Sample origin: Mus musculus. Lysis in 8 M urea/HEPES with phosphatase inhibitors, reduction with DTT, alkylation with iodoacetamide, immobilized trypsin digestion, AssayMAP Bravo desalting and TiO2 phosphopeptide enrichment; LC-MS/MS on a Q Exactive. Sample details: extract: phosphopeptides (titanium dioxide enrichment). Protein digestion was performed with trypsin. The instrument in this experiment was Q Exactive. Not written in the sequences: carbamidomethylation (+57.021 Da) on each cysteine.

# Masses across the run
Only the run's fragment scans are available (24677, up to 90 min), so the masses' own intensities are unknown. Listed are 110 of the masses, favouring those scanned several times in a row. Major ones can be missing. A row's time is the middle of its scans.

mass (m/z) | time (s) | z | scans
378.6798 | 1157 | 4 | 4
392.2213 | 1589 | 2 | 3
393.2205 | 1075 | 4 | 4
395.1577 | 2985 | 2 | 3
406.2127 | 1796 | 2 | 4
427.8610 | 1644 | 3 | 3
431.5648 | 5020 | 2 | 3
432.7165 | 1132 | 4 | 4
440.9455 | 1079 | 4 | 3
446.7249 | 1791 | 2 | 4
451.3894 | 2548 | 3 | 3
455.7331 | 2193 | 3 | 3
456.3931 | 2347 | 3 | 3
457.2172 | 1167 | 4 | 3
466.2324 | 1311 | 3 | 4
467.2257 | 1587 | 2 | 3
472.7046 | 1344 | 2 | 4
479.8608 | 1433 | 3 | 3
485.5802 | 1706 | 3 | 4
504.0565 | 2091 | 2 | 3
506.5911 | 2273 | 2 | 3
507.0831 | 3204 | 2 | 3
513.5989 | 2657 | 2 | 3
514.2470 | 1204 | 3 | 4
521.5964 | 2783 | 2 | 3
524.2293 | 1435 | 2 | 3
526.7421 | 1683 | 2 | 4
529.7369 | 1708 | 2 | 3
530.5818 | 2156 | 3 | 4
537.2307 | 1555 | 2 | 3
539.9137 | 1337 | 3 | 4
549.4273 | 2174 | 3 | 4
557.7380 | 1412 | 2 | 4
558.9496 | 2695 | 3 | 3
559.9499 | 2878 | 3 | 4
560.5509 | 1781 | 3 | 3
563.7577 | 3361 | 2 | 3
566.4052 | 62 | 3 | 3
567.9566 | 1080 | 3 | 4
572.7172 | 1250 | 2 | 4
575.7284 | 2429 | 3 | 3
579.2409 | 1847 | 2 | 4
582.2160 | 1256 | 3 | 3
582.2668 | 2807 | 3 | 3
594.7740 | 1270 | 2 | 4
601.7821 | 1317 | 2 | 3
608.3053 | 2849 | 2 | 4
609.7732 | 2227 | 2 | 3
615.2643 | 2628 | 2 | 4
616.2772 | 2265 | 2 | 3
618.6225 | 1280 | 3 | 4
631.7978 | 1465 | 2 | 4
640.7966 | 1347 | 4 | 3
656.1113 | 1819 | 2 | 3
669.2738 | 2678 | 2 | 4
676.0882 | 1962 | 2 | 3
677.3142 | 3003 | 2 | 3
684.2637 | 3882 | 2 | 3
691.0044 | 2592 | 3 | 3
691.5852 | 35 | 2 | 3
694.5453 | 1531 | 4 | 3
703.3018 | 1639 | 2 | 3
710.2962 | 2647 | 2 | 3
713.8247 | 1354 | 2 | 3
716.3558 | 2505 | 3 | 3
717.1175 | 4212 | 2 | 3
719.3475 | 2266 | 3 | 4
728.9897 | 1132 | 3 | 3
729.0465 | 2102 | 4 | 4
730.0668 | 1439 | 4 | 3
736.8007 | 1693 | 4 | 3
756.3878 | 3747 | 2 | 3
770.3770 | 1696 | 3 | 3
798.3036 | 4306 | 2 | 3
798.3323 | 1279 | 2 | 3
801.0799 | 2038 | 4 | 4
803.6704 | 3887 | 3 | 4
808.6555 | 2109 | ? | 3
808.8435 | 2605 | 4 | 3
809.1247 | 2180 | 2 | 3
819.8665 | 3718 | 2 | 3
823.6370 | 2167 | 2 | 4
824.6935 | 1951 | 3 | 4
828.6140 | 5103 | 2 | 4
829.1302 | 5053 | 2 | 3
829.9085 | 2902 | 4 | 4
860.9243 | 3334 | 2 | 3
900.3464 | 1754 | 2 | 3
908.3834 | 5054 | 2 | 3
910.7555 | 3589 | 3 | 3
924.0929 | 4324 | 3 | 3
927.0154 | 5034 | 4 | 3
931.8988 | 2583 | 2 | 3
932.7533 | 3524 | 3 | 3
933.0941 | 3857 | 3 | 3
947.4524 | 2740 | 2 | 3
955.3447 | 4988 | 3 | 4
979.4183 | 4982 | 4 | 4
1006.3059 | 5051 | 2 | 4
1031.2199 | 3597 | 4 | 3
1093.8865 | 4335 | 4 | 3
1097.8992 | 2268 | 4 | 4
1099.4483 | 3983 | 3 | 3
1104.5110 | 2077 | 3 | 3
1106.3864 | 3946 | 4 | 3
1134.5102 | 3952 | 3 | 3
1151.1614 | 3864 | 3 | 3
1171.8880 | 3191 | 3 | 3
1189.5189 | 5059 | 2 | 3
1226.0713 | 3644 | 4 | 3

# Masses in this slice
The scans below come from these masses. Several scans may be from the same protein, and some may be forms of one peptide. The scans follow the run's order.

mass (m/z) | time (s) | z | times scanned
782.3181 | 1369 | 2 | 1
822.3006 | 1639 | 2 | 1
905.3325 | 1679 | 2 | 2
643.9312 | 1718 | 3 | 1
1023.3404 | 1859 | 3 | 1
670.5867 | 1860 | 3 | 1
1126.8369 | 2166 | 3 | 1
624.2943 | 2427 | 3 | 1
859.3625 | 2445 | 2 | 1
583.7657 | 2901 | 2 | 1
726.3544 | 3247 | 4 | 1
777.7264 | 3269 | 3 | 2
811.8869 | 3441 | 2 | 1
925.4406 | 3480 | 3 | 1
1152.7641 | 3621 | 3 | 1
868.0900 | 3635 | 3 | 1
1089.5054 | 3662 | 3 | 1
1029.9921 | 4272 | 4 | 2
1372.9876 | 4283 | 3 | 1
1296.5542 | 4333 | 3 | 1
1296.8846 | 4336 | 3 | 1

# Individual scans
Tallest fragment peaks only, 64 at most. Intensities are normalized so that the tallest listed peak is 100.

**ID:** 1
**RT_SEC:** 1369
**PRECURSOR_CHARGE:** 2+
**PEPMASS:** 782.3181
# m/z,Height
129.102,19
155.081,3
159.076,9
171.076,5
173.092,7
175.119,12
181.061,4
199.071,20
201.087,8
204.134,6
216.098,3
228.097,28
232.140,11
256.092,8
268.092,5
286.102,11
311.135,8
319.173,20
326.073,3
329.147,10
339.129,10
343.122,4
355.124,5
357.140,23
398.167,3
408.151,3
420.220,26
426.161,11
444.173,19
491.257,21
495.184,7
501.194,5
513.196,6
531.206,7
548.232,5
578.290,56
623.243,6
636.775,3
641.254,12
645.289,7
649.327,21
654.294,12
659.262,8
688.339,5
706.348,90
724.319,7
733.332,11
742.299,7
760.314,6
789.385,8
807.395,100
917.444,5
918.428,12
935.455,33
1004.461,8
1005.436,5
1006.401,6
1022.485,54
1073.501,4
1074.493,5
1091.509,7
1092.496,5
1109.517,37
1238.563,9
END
Proposed peptides:
  TGS(ph)ESSQTGASATSGR, 98%
Fragment annotation: y1 175.119; y2 232.140; y3 319.173; y4 420.220; y5 491.257; y6 578.290; y7 649.327; y8 706.348; y9 807.395; y10 935.455; y11 1022.485; y12 1109.517; y13 1238.563; b2 159.076; b3 326.073; y8-H2O 688.339; y9-H2O 789.385; y10-H2O 917.444; y10-NH3 918.428; y12-H2O 1091.509; y12-NH3 1092.496; y14-H3PO4++ 654.294; b3-H3PO4 228.097; b4-H3PO4 357.140; b5-H3PO4 444.173; b6-H3PO4 531.206; b7-H3PO4 659.262; b8-H3PO4 760.314; p-H3PO4++ 733.332; internal AT-H2O 155.081; internal AT 173.092; internal SQ 216.098

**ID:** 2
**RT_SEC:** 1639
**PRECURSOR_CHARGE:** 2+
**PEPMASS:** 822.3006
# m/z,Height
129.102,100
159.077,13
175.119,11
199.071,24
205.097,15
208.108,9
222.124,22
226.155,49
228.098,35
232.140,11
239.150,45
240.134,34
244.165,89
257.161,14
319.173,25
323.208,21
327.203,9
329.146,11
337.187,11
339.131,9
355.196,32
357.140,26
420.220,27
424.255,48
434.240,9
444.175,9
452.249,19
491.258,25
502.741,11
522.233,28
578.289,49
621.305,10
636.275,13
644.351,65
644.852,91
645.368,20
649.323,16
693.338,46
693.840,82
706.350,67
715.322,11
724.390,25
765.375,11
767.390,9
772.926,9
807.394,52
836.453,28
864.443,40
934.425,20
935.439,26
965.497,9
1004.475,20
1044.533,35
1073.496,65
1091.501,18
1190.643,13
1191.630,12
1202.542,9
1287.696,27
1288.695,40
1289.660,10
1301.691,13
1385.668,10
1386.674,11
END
Relative to scan 1, this peptide measures about 79.97 Da heavier. The peaks in common include scan 1's y2, y3, y4, y5, y6, y7, y8 and y9.
Proposed peptides:
  TGS(ph)ESS(ph)QTGASATSGR, 95%
Fragment annotation: y1 175.119; y2 232.140; y3 319.173; y4 420.220; y5 491.258; y6 578.289; y7 649.323; y8 706.350; y9 807.394; b2 159.077; y11-H3PO4 1004.475; y11-H3PO4++ 502.741; y12-H3PO4 1091.501; b3-H3PO4 228.098; b4-H3PO4 357.140; b5-H3PO4 444.175

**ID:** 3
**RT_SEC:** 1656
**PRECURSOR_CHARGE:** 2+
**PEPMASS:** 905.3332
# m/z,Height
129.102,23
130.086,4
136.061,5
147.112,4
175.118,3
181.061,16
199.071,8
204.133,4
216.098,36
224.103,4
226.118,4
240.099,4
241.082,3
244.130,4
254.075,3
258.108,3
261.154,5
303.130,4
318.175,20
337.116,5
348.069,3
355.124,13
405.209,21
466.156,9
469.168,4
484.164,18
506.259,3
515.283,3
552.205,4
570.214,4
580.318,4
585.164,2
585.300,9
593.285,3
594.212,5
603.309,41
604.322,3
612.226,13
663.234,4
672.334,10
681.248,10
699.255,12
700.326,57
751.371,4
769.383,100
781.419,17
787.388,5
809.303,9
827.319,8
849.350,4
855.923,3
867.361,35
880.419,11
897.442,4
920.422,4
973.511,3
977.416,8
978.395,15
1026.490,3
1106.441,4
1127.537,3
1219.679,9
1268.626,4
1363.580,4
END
Proposed peptides:
  SQSS(ph)DTEQPS(ph)PTSGGGK, 90%
  SQS(ph)SDTEQPS(ph)PTSGGGK, 10%
Positional isomers that this scan does not fully resolve.
Fragment annotation for the first candidate: y1 147.112; y2 204.133; y3 261.154; y4 318.175; y5 405.209; y6 506.259; y7 603.309; y9 867.361; b2 216.098; b3 303.130; y1-H2O 129.102; y1-NH3 130.086; y3-NH3 244.130; y7-H2O 585.300; y8-H3PO4 672.334; y9-H3PO4 769.383; y9-H2O 849.350; y10-H3PO4 897.442; y10-H2O 977.416; y10-NH3 978.395; y11-H3PO4 1026.490; y11-H2O 1106.441; y12-H3PO4 1127.537; b2-NH3 199.071; internal QP 226.118; internal EQ-H2O 240.099; internal EQ 258.108

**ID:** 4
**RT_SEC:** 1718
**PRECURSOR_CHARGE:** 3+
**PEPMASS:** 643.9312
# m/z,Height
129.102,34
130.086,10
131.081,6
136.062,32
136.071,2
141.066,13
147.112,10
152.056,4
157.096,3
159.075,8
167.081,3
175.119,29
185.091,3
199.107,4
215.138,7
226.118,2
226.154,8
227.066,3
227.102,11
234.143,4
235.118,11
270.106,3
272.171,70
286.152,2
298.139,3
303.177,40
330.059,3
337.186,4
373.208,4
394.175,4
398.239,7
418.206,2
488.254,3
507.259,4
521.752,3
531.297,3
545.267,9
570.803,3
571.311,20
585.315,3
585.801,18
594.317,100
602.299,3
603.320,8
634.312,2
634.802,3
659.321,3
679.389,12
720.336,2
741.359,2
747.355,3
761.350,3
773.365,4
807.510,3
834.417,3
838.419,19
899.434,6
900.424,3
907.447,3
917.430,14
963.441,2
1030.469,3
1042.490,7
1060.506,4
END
Proposed peptides:
  GTEDGSGSPHS(ph)PPHLCSK, 60%
  GTEDGSGS(ph)PHSPPHLCSK, 25%
Positional isomers that this scan does not fully resolve.
Fragment annotation for the first candidate: y1 147.112; y2 234.143; y3 394.175; y4 507.259; y6 741.359; y7 838.419; b2 159.075; y1-H2O 129.102; y1-NH3 130.086; y8-H3PO4 907.447; b2-H2O 141.066; b3-H2O 270.106; a2 131.081

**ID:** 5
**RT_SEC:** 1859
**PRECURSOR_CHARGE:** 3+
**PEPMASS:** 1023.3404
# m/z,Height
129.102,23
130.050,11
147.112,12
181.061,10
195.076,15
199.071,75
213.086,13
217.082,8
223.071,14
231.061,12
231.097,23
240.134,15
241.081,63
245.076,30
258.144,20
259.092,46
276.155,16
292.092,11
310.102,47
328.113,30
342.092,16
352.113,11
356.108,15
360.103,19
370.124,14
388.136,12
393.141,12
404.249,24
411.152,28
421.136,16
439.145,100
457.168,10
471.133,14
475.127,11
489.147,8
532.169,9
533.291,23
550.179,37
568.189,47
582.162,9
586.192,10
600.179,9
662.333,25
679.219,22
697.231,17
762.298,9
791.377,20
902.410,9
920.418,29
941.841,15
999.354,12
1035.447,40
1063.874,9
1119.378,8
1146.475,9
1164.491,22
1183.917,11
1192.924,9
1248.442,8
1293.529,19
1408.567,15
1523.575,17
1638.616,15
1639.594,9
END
Proposed peptides:
  EES(ph)EEEEEDDEDDDEEDEEEEKEK, 99%
Fragment annotation: y1 147.112; y2 276.155; y3 404.249; y4 533.291; y5 662.333; y6 791.377; y7 920.418; y8 1035.447; y9 1164.491; y10 1293.529; y11 1408.567; y12 1523.575; y12++ 762.298; y13 1638.616; y15++ 941.841; y16++ 999.354; y17++ 1063.874; y19++ 1192.924; b2 259.092; y1-H2O 129.102; y2-H2O 258.144; y7-H2O 902.410; y9-H2O 1146.475; y19-H2O++ 1183.917; y20-H2O++ 1248.442; b2-H2O 241.081; b3-H3PO4 328.113; b5-H3PO4 586.192; a2 231.097; internal ED-CO 217.082; internal DD 231.061; internal ED 245.076; internal EDD-H2O 342.092; internal EDD 360.103; internal EEE-H2O 370.124; internal EEE 388.136; internal DDED 475.127; internal EEDD 489.147

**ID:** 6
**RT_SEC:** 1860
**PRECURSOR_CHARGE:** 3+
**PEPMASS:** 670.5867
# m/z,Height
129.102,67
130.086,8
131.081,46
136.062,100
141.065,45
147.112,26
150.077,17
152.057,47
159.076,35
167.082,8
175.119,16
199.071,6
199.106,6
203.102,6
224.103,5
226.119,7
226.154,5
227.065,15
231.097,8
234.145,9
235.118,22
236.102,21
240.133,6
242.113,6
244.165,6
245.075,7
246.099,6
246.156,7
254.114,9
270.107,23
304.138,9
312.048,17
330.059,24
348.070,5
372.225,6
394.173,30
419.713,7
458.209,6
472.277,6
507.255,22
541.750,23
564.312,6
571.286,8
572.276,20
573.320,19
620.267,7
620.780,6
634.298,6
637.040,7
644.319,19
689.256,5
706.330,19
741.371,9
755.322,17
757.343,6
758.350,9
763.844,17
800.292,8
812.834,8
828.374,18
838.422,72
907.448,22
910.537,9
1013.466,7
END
Proposed peptides:
  GTEDGSGS(ph)PHS(ph)PPHLCSK, 80%
  GTEDGS(ph)GSPHS(ph)PPHLCSK, 15%
Positional isomers that this scan does not fully resolve.
Fragment annotation for the first candidate: y1 147.112; y2 234.145; y3 394.173; y4 507.255; y5 644.319; y6 741.371; y7 838.422; y7++ 419.713; y10++ 620.267; b2 159.076; y1-H2O 129.102; y1-NH3 130.086; y8-H3PO4 907.448; y10-H3PO4++ 571.286; y14-H3PO4++ 755.322; y15-H3PO4++ 812.834; b2-H2O 141.065; b3-H2O 270.107; a2 131.081

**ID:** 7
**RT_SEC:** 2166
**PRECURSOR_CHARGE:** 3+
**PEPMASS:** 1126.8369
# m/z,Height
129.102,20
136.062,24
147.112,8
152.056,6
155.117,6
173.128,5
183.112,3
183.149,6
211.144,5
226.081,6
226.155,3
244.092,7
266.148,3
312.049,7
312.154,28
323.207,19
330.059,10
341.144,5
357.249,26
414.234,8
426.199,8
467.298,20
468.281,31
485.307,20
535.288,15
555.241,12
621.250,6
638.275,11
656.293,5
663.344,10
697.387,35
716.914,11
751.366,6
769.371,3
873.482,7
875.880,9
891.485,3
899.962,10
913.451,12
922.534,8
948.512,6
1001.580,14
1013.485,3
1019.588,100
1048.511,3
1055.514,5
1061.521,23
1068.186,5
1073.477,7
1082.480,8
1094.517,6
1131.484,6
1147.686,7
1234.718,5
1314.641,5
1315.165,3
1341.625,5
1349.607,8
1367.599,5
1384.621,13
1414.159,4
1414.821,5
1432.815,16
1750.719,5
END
Proposed peptides:
  S(ph)LENETLNKEEDCHS(ph)PTSKPPKPDQPLK, 95%
Fragment annotation: y1 147.112; y3 357.249; y4 485.307; y6 697.387; y8 922.534; y9 1019.588; y10 1147.686; y11 1234.718; y13 1432.815; y13++ 716.914; b9++ 555.241; y1-H2O 129.102; y4-H2O 467.298; y4-NH3 468.281; y9-H2O 1001.580; y13-H2O 1414.821; y16-H3PO4++ 899.962; y23-H3PO4++ 1314.641; b2-H3PO4 183.112; b3-H3PO4 312.154; b4-H3PO4 426.199; b6-H3PO4 656.293; b7-H3PO4 769.371; b12-H3PO4 1384.621; b19-H3PO4++ 1131.484; internal PL-CO 183.149; internal PL 211.144; internal EN-H2O 226.081; internal KP 226.155; internal EN 244.092; internal KPP 323.207; internal PDQ 341.144; internal PTSK 414.234; internal PPKPD 535.288; internal PPKPDQ 663.344

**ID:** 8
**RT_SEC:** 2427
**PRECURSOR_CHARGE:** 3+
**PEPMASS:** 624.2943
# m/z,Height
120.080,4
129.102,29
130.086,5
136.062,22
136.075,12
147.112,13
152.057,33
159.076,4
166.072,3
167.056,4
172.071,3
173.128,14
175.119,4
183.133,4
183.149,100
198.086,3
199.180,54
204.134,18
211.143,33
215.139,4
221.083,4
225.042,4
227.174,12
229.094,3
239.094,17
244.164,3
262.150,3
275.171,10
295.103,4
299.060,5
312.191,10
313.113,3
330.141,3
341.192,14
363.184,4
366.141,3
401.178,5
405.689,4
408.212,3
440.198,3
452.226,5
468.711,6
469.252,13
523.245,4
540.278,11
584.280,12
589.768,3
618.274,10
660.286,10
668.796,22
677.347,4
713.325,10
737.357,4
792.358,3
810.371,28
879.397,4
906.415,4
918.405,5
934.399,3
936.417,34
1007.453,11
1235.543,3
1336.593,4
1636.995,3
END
Proposed peptides:
  LIPITGGNAGS(ph)PEDQHGK, 99%
Fragment annotation: y1 147.112; y2 204.134; y3 341.192; y4 469.252; y5 584.280; y6 713.325; y7 810.371; y7++ 405.689; y17++ 879.397; b2 227.174; y1-H2O 129.102; y1-NH3 130.086; y4-NH3 452.226; y7-H2O 792.358; y8-H3PO4++ 440.198; y9-H3PO4 936.417; y9-H3PO4++ 468.711; y10-H3PO4 1007.453; y12-H3PO4++ 589.768; y13-H3PO4 1235.543; y13-H3PO4++ 618.274; y14-H3PO4 1336.593; y14-H3PO4++ 668.796; a2 199.180; internal TG 159.076; internal GN 172.071; internal IP-CO 183.149; internal IP 211.143; internal IT 215.139; internal GGN 229.094; internal PIT 312.191; internal TGGN 330.141; internal PITGGN 540.278

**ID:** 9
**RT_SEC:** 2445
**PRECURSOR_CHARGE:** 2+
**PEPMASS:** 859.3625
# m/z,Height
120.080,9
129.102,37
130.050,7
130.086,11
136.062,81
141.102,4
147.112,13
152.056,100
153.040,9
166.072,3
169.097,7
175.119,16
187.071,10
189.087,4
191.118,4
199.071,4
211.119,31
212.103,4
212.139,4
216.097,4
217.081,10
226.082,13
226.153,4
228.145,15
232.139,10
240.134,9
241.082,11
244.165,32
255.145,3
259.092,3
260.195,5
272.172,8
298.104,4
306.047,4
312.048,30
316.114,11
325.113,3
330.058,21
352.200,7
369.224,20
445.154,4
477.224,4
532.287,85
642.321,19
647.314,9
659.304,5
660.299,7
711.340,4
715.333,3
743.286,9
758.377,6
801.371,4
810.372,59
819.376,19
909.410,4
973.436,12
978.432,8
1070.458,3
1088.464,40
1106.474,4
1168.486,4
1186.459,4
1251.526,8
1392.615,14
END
Proposed peptides:
  ARPTTDS(ph)FDDYPPR, 99%
Fragment annotation: y1 175.119; y2 272.172; y3 369.224; y4 532.287; y5 647.314; y7 909.410; b2 228.145; b6 642.321; y2-NH3 255.145; y3-NH3 352.200; y8-H3PO4 978.432; y12-H3PO4 1392.615; b2-NH3 211.119; b7-H3PO4 711.340; b9-H3PO4 973.436; b10-H3PO4 1088.464; b11-H3PO4 1251.526; p-H3PO4++ 810.372; internal TD-CO 189.087; internal TD-H2O 199.071; internal TD 217.081; Imm-F 120.080

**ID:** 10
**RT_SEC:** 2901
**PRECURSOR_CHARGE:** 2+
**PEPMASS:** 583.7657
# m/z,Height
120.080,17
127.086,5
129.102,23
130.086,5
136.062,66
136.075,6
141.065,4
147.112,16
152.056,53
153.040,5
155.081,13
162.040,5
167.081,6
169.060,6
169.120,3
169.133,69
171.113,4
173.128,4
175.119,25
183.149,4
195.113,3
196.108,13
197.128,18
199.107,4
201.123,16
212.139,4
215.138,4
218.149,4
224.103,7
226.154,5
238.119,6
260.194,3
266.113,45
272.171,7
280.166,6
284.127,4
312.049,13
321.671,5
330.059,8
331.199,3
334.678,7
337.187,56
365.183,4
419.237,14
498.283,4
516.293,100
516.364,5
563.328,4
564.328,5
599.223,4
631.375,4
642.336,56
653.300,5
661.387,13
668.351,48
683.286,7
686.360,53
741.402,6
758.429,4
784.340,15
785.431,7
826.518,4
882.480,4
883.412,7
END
Proposed peptides:
  EGPVTS(ph)PPFR, 95%
Fragment annotation: y1 175.119; y3 419.237; y4 516.293; y5 683.286; y6 784.340; y7 883.412; b3 284.127; y4-H2O 498.283; y6-H3PO4 686.360; y7-H3PO4 785.431; y8-H3PO4 882.480; b2-H2O 169.060; b3-H2O 266.113; b4-H2O 365.183; Imm-F 120.080

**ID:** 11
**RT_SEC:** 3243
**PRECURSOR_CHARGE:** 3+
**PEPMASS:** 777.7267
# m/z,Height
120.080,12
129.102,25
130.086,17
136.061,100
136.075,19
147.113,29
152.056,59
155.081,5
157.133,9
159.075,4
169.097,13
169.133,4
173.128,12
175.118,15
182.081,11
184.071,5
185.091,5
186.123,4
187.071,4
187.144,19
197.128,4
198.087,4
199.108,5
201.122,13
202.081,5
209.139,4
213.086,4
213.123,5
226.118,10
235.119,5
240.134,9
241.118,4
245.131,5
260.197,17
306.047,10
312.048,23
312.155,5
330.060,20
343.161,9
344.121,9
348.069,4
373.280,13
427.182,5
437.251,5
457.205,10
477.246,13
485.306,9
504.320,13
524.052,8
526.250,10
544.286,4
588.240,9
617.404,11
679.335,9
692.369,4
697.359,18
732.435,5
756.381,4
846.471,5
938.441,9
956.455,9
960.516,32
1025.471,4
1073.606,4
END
Proposed peptides: not identified

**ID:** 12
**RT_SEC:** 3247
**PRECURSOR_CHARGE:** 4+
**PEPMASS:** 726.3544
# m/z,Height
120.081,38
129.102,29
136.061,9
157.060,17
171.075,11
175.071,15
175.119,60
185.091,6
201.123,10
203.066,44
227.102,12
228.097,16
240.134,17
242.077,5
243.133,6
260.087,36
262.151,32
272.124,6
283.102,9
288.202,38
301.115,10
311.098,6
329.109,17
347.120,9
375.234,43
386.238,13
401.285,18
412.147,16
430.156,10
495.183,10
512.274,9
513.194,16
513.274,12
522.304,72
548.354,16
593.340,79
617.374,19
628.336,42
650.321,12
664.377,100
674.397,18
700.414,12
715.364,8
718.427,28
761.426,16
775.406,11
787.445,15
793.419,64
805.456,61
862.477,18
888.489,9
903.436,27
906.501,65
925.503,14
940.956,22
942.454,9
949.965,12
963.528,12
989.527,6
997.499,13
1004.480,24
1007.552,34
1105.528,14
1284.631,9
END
Proposed peptides:
  KEKPELAEPS(ph)HLNGPSSDLEAAFLSR, 40%
  KEKPELAEPSHLNGPS(ph)SDLEAAFLSR, 30%
  KEKPELAEPSHLNGPSS(ph)DLEAAFLSR, 20%
Positional isomers that this scan does not fully resolve.
Fragment annotation for the first candidate: y1 175.119; y2 262.151; y3 375.234; y4 522.304; y5 593.340; y6 664.377; y7 793.419; y8 906.501; b3 386.238; b8 925.503; y7-H2O 775.406; y8-H2O 888.489; b2-H2O 240.134; b18-H3PO4++ 949.965; internal SS-H2O 157.060; internal SS 175.071; internal PS 185.091; internal LS 201.123; internal SD 203.066; internal PE 227.102; internal EL 243.133; internal PSS 272.124; Imm-F 120.081

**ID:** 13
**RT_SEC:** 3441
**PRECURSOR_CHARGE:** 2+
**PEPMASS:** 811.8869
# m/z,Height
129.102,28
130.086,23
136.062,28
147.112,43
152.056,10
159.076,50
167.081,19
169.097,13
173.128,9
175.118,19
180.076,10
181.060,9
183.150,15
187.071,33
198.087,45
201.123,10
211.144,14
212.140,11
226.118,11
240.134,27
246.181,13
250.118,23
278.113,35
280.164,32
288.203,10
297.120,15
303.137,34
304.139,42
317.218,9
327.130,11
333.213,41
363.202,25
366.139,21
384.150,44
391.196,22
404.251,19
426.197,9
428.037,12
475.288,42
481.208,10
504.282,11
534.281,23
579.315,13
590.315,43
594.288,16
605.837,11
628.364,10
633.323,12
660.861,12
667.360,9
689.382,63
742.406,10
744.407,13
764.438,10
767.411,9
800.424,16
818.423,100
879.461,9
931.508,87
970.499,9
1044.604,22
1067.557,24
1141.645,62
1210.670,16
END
Proposed peptides:
  DAQS(ph)PLLEVDAASVK, 99%
Fragment annotation: y1 147.112; y2 246.181; y3 333.213; y4 404.251; y5 475.288; y6 590.315; y7 689.382; y8 818.423; y9 931.508; y11 1141.645; b2 187.071; y1-H2O 129.102; y1-NH3 130.086; y12-H3PO4 1210.670; y12-H3PO4++ 605.837; b3-H2O 297.120; b4-H3PO4 384.150; b5-H3PO4 481.208; b6-H3PO4 594.288; a2 159.076; internal PL-CO 183.150; internal PL 211.144

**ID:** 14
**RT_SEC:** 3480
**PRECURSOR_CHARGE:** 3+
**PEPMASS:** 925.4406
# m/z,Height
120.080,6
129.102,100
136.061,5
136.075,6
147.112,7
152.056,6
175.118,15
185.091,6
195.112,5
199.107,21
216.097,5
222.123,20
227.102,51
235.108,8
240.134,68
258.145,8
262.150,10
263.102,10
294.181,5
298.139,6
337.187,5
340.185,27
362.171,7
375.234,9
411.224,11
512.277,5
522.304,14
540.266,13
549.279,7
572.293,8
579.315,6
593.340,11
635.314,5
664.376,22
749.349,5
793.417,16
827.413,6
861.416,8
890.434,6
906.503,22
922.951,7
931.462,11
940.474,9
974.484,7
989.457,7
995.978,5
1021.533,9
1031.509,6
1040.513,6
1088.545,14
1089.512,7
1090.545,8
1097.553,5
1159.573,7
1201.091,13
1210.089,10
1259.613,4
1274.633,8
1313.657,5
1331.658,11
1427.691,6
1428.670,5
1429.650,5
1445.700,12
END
Proposed peptides:
  EKPELAEPSHLNGPSS(ph)DLEAAFLSR, 75%
  EKPELAEPSHLNGPS(ph)SDLEAAFLSR, 20%
Positional isomers that this scan does not fully resolve.
Fragment annotation for the first candidate: y1 175.118; y2 262.150; y3 375.234; y4 522.304; y5 593.340; y6 664.376; y7 793.417; y8 906.503; y9 1021.533; y13 1429.650; y18++ 989.457; b2 258.145; y10-H3PO4 1090.545; y12-H3PO4 1274.633; y13-H3PO4 1331.658; y14-H3PO4 1445.700; y18-H3PO4++ 940.474; y20-H3PO4++ 1040.513; y23-H3PO4++ 1210.089; b2-H2O 240.134; b3-H2O 337.187; b5-H2O 579.315; internal AEP 298.139; internal PEL 340.185; internal PELA 411.224; internal PELAE 540.266; internal PSHLN 549.279; Imm-F 120.080

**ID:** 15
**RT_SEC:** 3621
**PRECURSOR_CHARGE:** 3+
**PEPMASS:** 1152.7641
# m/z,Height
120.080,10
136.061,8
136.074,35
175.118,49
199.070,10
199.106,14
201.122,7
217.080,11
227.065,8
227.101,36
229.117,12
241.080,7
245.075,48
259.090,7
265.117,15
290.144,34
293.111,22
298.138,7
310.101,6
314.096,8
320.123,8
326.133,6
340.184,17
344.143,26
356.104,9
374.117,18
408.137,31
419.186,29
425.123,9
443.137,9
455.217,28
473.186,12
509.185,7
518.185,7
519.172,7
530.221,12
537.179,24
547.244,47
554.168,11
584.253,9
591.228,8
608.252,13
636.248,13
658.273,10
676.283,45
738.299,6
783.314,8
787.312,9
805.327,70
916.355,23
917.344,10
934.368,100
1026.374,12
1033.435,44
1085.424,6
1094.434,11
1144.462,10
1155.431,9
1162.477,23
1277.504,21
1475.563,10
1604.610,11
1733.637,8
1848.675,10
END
Proposed peptides:
  YEDEVFGDSEPELDEES(ph)EDEVEEEQEDR, 98%
Fragment annotation: y1 175.118; y2 290.144; y3 419.186; y4 547.244; y5 676.283; y6 805.327; y7 934.368; y8 1033.435; y9 1162.477; y10 1277.504; b2 293.111; b3 408.137; b4 537.179; b5 636.248; b6 783.314; y4-NH3 530.221; y5-H2O 658.273; y6-H2O 787.312; y7-H2O 916.355; y7-NH3 917.344; y9-H2O 1144.462; y12-H3PO4 1475.563; y13-H3PO4 1604.610; y14-H3PO4 1733.637; y15-H3PO4 1848.675; y18-H3PO4++ 1094.434; b4-H2O 519.172; a2 265.117; a4 509.185; a5 608.252; internal SE-H2O 199.070; internal EP-CO 199.106; internal EV-CO 201.122; internal SE 217.080; internal ED-H2O 227.065; internal EP 227.101; internal EV 229.117; internal EE-H2O 241.080; internal ED 245.075; internal EE 259.090; internal FGD 320.123; internal DEV-H2O 326.133; internal PEL 340.184; internal DEV 344.143; internal EDE-H2O 356.104; internal EDE 374.117; internal EDEV 473.186; internal PELDE 584.253; Imm-F 120.080; Imm-Y 136.074

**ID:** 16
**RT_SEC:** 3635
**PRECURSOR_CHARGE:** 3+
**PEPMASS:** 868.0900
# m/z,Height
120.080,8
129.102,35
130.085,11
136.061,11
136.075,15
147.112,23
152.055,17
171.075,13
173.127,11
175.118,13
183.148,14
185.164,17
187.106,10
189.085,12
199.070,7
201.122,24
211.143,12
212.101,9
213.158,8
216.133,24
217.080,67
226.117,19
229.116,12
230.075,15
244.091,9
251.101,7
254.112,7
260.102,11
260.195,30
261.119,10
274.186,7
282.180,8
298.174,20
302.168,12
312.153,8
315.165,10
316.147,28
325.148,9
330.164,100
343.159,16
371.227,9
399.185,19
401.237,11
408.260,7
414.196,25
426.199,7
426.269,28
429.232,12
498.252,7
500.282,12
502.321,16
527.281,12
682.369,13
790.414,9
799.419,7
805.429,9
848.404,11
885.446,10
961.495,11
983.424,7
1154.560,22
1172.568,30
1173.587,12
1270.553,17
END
Proposed peptides:
  TDLVSIDYPLSKPNS(ph)SSTDLEIK, 45%
  TDLVSIDYPLSKPNSS(ph)STDLEIK, 40%
Positional isomers that this scan does not fully resolve.
Fragment annotation for the first candidate: y1 147.112; y2 260.195; y4 502.321; y7 805.429; y11 1270.553; y15++ 848.404; b2 217.080; b3 330.164; b4 429.232; y1-H2O 129.102; y1-NH3 130.085; y3-H2O 371.227; y11-H3PO4 1172.568; y15-H3PO4++ 799.419; b2-H2O 199.070; b3-H2O 312.153; b5-H2O 498.252; a2 189.085; a3 302.168; a4 401.237; internal SI-CO 173.127; internal PL-CO 183.148; internal LV-CO 185.164; internal VS 187.106; internal SI 201.122; internal PL 211.143; internal PN 212.101; internal LV 213.158; internal SK 216.133; internal DL 229.116; internal PLS 298.174; internal SID 316.147; internal PLSK 426.269; Imm-Y 136.075

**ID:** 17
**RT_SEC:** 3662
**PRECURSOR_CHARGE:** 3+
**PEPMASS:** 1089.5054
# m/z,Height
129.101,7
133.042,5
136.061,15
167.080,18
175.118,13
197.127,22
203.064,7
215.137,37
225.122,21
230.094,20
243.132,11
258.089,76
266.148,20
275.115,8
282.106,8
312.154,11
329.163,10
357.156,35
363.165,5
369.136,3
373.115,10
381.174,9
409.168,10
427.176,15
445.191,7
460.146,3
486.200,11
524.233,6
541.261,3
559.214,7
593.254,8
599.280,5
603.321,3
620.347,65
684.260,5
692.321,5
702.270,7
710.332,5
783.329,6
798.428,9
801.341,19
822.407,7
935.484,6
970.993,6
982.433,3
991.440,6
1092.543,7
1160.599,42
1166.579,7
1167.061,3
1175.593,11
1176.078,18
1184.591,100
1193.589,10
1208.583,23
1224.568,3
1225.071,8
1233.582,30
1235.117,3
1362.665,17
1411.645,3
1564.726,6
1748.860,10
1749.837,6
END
Proposed peptides:
  ELSDPCVPSGSVSEEPLRS(ph)PQLSDFGLQR, 90%
Fragment annotation: y1 175.118; y5 620.347; y7 822.407; y8 935.484; y10 1160.599; y22++ 1233.582; y25++ 1411.645; b2 243.132; b4 445.191; b6 702.270; b7 801.341; y5-NH3 603.321; y14-H3PO4++ 798.428; y17-H3PO4++ 970.993; y20-H3PO4++ 1092.543; y22-H3PO4++ 1184.591; y22-H2O++ 1224.568; y22-NH3++ 1225.071; y25-H3PO4++ 1362.665; b2-H2O 225.122; b3-H2O 312.154; b4-H2O 427.176; b5-H2O 524.233; b6-H2O 684.260; b7-H2O 783.329; a2 215.137; internal VP 197.127; internal SD 203.064; internal PC-CO 230.094; internal PC 258.089; internal PCV 357.156; internal DPC 373.115; internal SDPC 460.146; internal PQLSD 541.261; Imm-C(cam) 133.042

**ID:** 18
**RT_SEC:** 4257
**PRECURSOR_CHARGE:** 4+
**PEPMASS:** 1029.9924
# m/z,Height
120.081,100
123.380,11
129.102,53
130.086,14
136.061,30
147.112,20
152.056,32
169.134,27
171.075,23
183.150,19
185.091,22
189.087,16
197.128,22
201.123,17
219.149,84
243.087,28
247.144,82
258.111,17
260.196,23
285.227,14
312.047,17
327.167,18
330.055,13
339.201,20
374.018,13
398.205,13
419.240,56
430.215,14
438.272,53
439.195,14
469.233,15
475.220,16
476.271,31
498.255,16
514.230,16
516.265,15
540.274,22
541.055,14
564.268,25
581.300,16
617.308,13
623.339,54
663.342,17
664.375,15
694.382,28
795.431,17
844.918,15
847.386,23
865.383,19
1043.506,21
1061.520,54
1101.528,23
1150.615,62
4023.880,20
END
Proposed peptides:
  VFTSDISDPVVAS(ph)TSQAPGMNLSHSASSLSLQQAFSELK, 20%
  VFTSDISDPVVASTS(ph)QAPGMNLSHSASSLSLQQAFSELK, 15%
  VFTSDISDPVVASTSQAPGMNLSHSAS(ph)SLSLQQAFSELK, 15%
  VFTSDISDPVVASTSQAPGMNLSHS(ph)ASSLSLQQAFSELK, 10%
Positional isomers that this scan does not fully resolve.
Fragment annotation for the first candidate: y1 147.112; y2 260.196; y4 476.271; y5 623.339; y6 694.382; y10 1150.615; b2 247.144; b6 663.342; b8 865.383; b10 1061.520; y1-H2O 129.102; y1-NH3 130.086; b8-H2O 847.386; b10-H2O 1043.506; a2 219.149; internal PV-CO 169.134; internal TS-H2O 171.075; internal TS 189.087; internal PV 197.128; internal IS 201.123; Imm-F 120.081

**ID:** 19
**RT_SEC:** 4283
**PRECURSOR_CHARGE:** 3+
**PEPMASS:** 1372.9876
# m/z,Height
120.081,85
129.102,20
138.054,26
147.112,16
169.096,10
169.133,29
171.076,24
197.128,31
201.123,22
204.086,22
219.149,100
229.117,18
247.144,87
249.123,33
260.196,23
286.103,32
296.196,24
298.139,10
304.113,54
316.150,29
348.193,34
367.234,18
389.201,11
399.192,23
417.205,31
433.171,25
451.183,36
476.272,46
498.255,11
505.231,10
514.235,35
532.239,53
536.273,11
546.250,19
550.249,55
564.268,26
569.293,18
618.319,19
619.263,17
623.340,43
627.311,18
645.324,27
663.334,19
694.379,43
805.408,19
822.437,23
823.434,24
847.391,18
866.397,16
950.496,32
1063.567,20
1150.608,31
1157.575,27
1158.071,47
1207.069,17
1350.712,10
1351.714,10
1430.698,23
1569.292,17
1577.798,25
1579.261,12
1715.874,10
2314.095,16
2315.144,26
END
Proposed peptides:
  VFTSDISDPVVASTSQAPGMNLSHSASS(ph)LSLQQAFSELK, 30%
  VFTSDISDPVVASTSQAPGMNLSHSAS(ph)SLSLQQAFSELK, 25%
  VFTSDISDPVVASTSQAPGMNLSHS(ph)ASSLSLQQAFSELK, 15%
  VFTSDISDPVVASTSQAPGMNLS(ph)HSASSLSLQQAFSELK, 15%
Positional isomers that this scan does not fully resolve.
Fragment annotation for the first candidate: y1 147.112; y2 260.196; y4 476.272; y5 623.340; y6 694.379; y7 822.437; y8 950.496; y9 1063.567; y10 1150.608; y12 1430.698; b2 247.144; b3 348.193; b5 550.249; b6 663.334; y1-H2O 129.102; y7-NH3 805.408; y15-H3PO4 1577.798; y22-H3PO4++ 1157.575; b5-H2O 532.239; b6-H2O 645.324; b8-H2O 847.391; a2 219.149; internal AP 169.096; internal PV-CO 169.133; internal PV 197.128; internal IS 201.123; internal DI 229.117; internal FT 249.123; internal TSD-H2O 286.103; internal PVV 296.196; internal SDI-H2O 298.139; internal TSD 304.113; internal SDI 316.150; internal PVVA 367.234; internal FTSD 451.183; Imm-F 120.081; y7 isotope 823.434; y22-H3PO4++ isotope 1158.071

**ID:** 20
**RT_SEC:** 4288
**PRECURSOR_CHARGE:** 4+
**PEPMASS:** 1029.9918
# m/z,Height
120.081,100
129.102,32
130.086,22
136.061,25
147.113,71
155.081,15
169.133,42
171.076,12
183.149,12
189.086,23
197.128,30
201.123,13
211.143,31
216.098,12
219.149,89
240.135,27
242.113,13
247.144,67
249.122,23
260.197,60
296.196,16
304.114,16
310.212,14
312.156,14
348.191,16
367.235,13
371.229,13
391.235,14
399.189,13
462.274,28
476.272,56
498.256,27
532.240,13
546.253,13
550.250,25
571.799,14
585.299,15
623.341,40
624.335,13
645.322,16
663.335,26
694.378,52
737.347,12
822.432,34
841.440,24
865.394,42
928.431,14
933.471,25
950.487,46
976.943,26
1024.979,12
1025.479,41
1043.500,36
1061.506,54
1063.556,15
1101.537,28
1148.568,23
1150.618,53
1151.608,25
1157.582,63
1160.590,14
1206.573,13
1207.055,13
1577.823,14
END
Proposed peptides:
  VFTSDISDPVVASTSQAPGMNLSHSAS(ph)SLSLQQAFSELK, 35%
  VFTSDISDPVVASTSQAPGMNLSHS(ph)ASSLSLQQAFSELK, 25%
  VFTSDISDPVVASTSQAPGMNLSHSASS(ph)LSLQQAFSELK, 15%
  VFTSDISDPVVASTSQAPGMNLS(ph)HSASSLSLQQAFSELK, 10%
Positional isomers that this scan does not fully resolve.
Fragment annotation for the first candidate: y1 147.113; y2 260.197; y4 476.272; y5 623.341; y6 694.378; y7 822.432; y8 950.487; y10 1150.618; y22++ 1206.573; b2 247.144; b3 348.191; b5 550.250; b6 663.335; b8 865.394; b10 1061.506; b11 1160.590; y1-H2O 129.102; y1-NH3 130.086; y3-H2O 371.229; y8-NH3 933.471; y15-H3PO4 1577.823; y22-H3PO4++ 1157.582; b5-H2O 532.240; b6-H2O 645.322; b10-H2O 1043.500; a2 219.149; p-H2O++++ 1025.479; internal PG 155.081; internal PV-CO 169.133; internal TS-H2O 171.076; internal TS 189.086; internal PV 197.128; internal IS 201.123; internal SQ 216.098; internal FT 249.122; internal PVV 296.196; internal TSD 304.114; internal DPV 312.156; internal PVVA 367.235; internal SDPV 399.189; Imm-F 120.081

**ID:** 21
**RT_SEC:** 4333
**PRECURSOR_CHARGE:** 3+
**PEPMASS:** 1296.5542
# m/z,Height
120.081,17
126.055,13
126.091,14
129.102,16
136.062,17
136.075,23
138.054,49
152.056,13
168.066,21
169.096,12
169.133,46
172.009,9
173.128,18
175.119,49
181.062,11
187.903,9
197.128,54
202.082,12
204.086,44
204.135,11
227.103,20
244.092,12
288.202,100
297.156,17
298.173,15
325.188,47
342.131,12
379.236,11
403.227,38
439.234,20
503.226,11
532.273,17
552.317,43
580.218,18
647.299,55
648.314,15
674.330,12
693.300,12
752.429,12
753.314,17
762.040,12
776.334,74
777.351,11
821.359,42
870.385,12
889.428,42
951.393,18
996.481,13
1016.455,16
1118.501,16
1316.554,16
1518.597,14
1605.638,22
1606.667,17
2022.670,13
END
Proposed peptides:
  SLPVQNLSQSLSNSFNSSYMSSDNES(ph)DIEDEDLR, 85%
Fragment annotation: y1 175.119; y2 288.202; y3 403.227; y4 532.273; y5 647.299; y6 776.334; y7 889.428; b3 298.173; b7 752.429; y11-H3PO4 1316.554; y14-H3PO4 1605.638; b4-H2O 379.236; a2 173.128; internal PV-CO 169.133; internal PV 197.128; internal SN 202.082; internal NE 244.092; internal PVQ 325.188; internal PVQNL 552.317; Imm-F 120.081; Imm-Y 136.075

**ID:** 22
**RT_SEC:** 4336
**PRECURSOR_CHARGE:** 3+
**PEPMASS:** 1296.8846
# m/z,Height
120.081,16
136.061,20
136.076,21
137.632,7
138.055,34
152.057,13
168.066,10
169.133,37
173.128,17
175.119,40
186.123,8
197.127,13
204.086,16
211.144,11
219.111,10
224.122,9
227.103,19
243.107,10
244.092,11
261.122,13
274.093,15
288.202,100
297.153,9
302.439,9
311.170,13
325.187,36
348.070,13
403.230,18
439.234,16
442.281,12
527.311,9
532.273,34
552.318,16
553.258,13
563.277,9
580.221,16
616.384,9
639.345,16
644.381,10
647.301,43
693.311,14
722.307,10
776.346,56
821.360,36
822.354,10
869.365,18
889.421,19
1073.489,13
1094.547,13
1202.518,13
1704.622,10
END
Proposed peptides:
  SLPVQNLSQSLSNSFNSSYMSSDNES(ph)DIEDEDLR with an M+1 precursor, 85%
Fragment annotation: y1 175.119; y2 288.202; y3 403.230; y4 532.273; y5 647.301; y6 776.346; y7 889.421; b6 639.345; y9-H3PO4 1073.489; y10-H3PO4 1202.518; a2 173.128; internal PV-CO 169.133; internal PV 197.127; internal LP 211.144; internal QN 243.107; internal NE 244.092; internal PVQ 325.187; internal PVQNL 552.318; Imm-F 120.081; Imm-Y 136.076

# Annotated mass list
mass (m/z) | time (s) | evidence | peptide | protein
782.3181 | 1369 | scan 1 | TGS(ph)ESSQTGASATSGR | Eif4b
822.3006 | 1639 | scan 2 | TGS(ph)ESS(ph)QTGASATSGR | Eif4b
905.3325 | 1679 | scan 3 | SQSS(ph)DTEQPS(ph)PTSGGGK (site uncertain) | Eif4b
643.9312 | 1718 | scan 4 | GTEDGSGSPHS(ph)PPHLCSK (site uncertain) | Wnk1
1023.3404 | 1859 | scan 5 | EES(ph)EEEEEDDEDDDEEDEEEEKEK | Dek
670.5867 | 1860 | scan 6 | GTEDGSGS(ph)PHS(ph)PPHLCSK (site uncertain) | Wnk1
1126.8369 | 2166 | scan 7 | S(ph)LENETLNKEEDCHS(ph)PTSKPPKPDQPLK | Eif4b
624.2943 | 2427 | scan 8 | LIPITGGNAGS(ph)PEDQHGK | Tasor
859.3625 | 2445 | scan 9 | ARPTTDS(ph)FDDYPPR | Eif4b
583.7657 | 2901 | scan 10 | EGPVTS(ph)PPFR | Wnk1
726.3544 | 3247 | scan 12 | KEKPELAEPS(ph)HLNGPSSDLEAAFLSR (site uncertain) | Wnk1
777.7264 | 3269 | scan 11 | not assigned | -
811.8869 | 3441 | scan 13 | DAQS(ph)PLLEVDAASVK | Tasor
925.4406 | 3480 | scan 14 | EKPELAEPSHLNGPSS(ph)DLEAAFLSR (site uncertain) | Wnk1
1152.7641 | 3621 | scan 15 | YEDEVFGDSEPELDEES(ph)EDEVEEEQEDR | G3bp2
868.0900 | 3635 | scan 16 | TDLVSIDYPLSKPNS(ph)SSTDLEIK (site uncertain) | Ska3
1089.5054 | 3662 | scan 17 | ELSDPCVPSGSVSEEPLRS(ph)PQLSDFGLQR | Ska3
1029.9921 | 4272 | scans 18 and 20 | VFTSDISDPVVASTSQAPGMNLSHSAS(ph)SLSLQQAFSELK (site uncertain) | Wnk1
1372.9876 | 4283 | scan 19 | VFTSDISDPVVASTSQAPGMNLSHSASS(ph)LSLQQAFSELK (site uncertain) | Wnk1
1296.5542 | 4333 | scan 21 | SLPVQNLSQSLSNSFNSSYMSSDNES(ph)DIEDEDLR | Wnk1
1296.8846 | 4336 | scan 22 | SLPVQNLSQSLSNSFNSSYMSSDNES(ph)DIEDEDLR with an M+1 precursor | Wnk1

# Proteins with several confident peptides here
- Scans 1, 2, 3, 7 and 9: 4 peptides of Eukaryotic translation initiation factor 4B (Eif4b, Q8BGD9). These scans cover residues 201-214, 420-435, 445-472 and 495-511 of its 611 residues.
- Scans 4, 6, 10, 12, 14, 19, 20, 21 and 22: 6 peptides of Serine/threonine-protein kinase WNK1 (Wnk1, P83741). These scans cover residues 1268-1306, 1968-1977 and 1991-2068 of its 2377 residues. Scan 18 may belong here too.
- Scans 8 and 13: 2 peptides of Protein TASOR (Tasor, Q69ZR9). These scans cover residues 833-847 and 911-928 of its 1610 residues.
- Scans 16 and 17: 2 peptides of SKA complex subunit 3 (Ska3, Q8C263). These scans cover residues 136-164 and 309-331 of its 411 residues.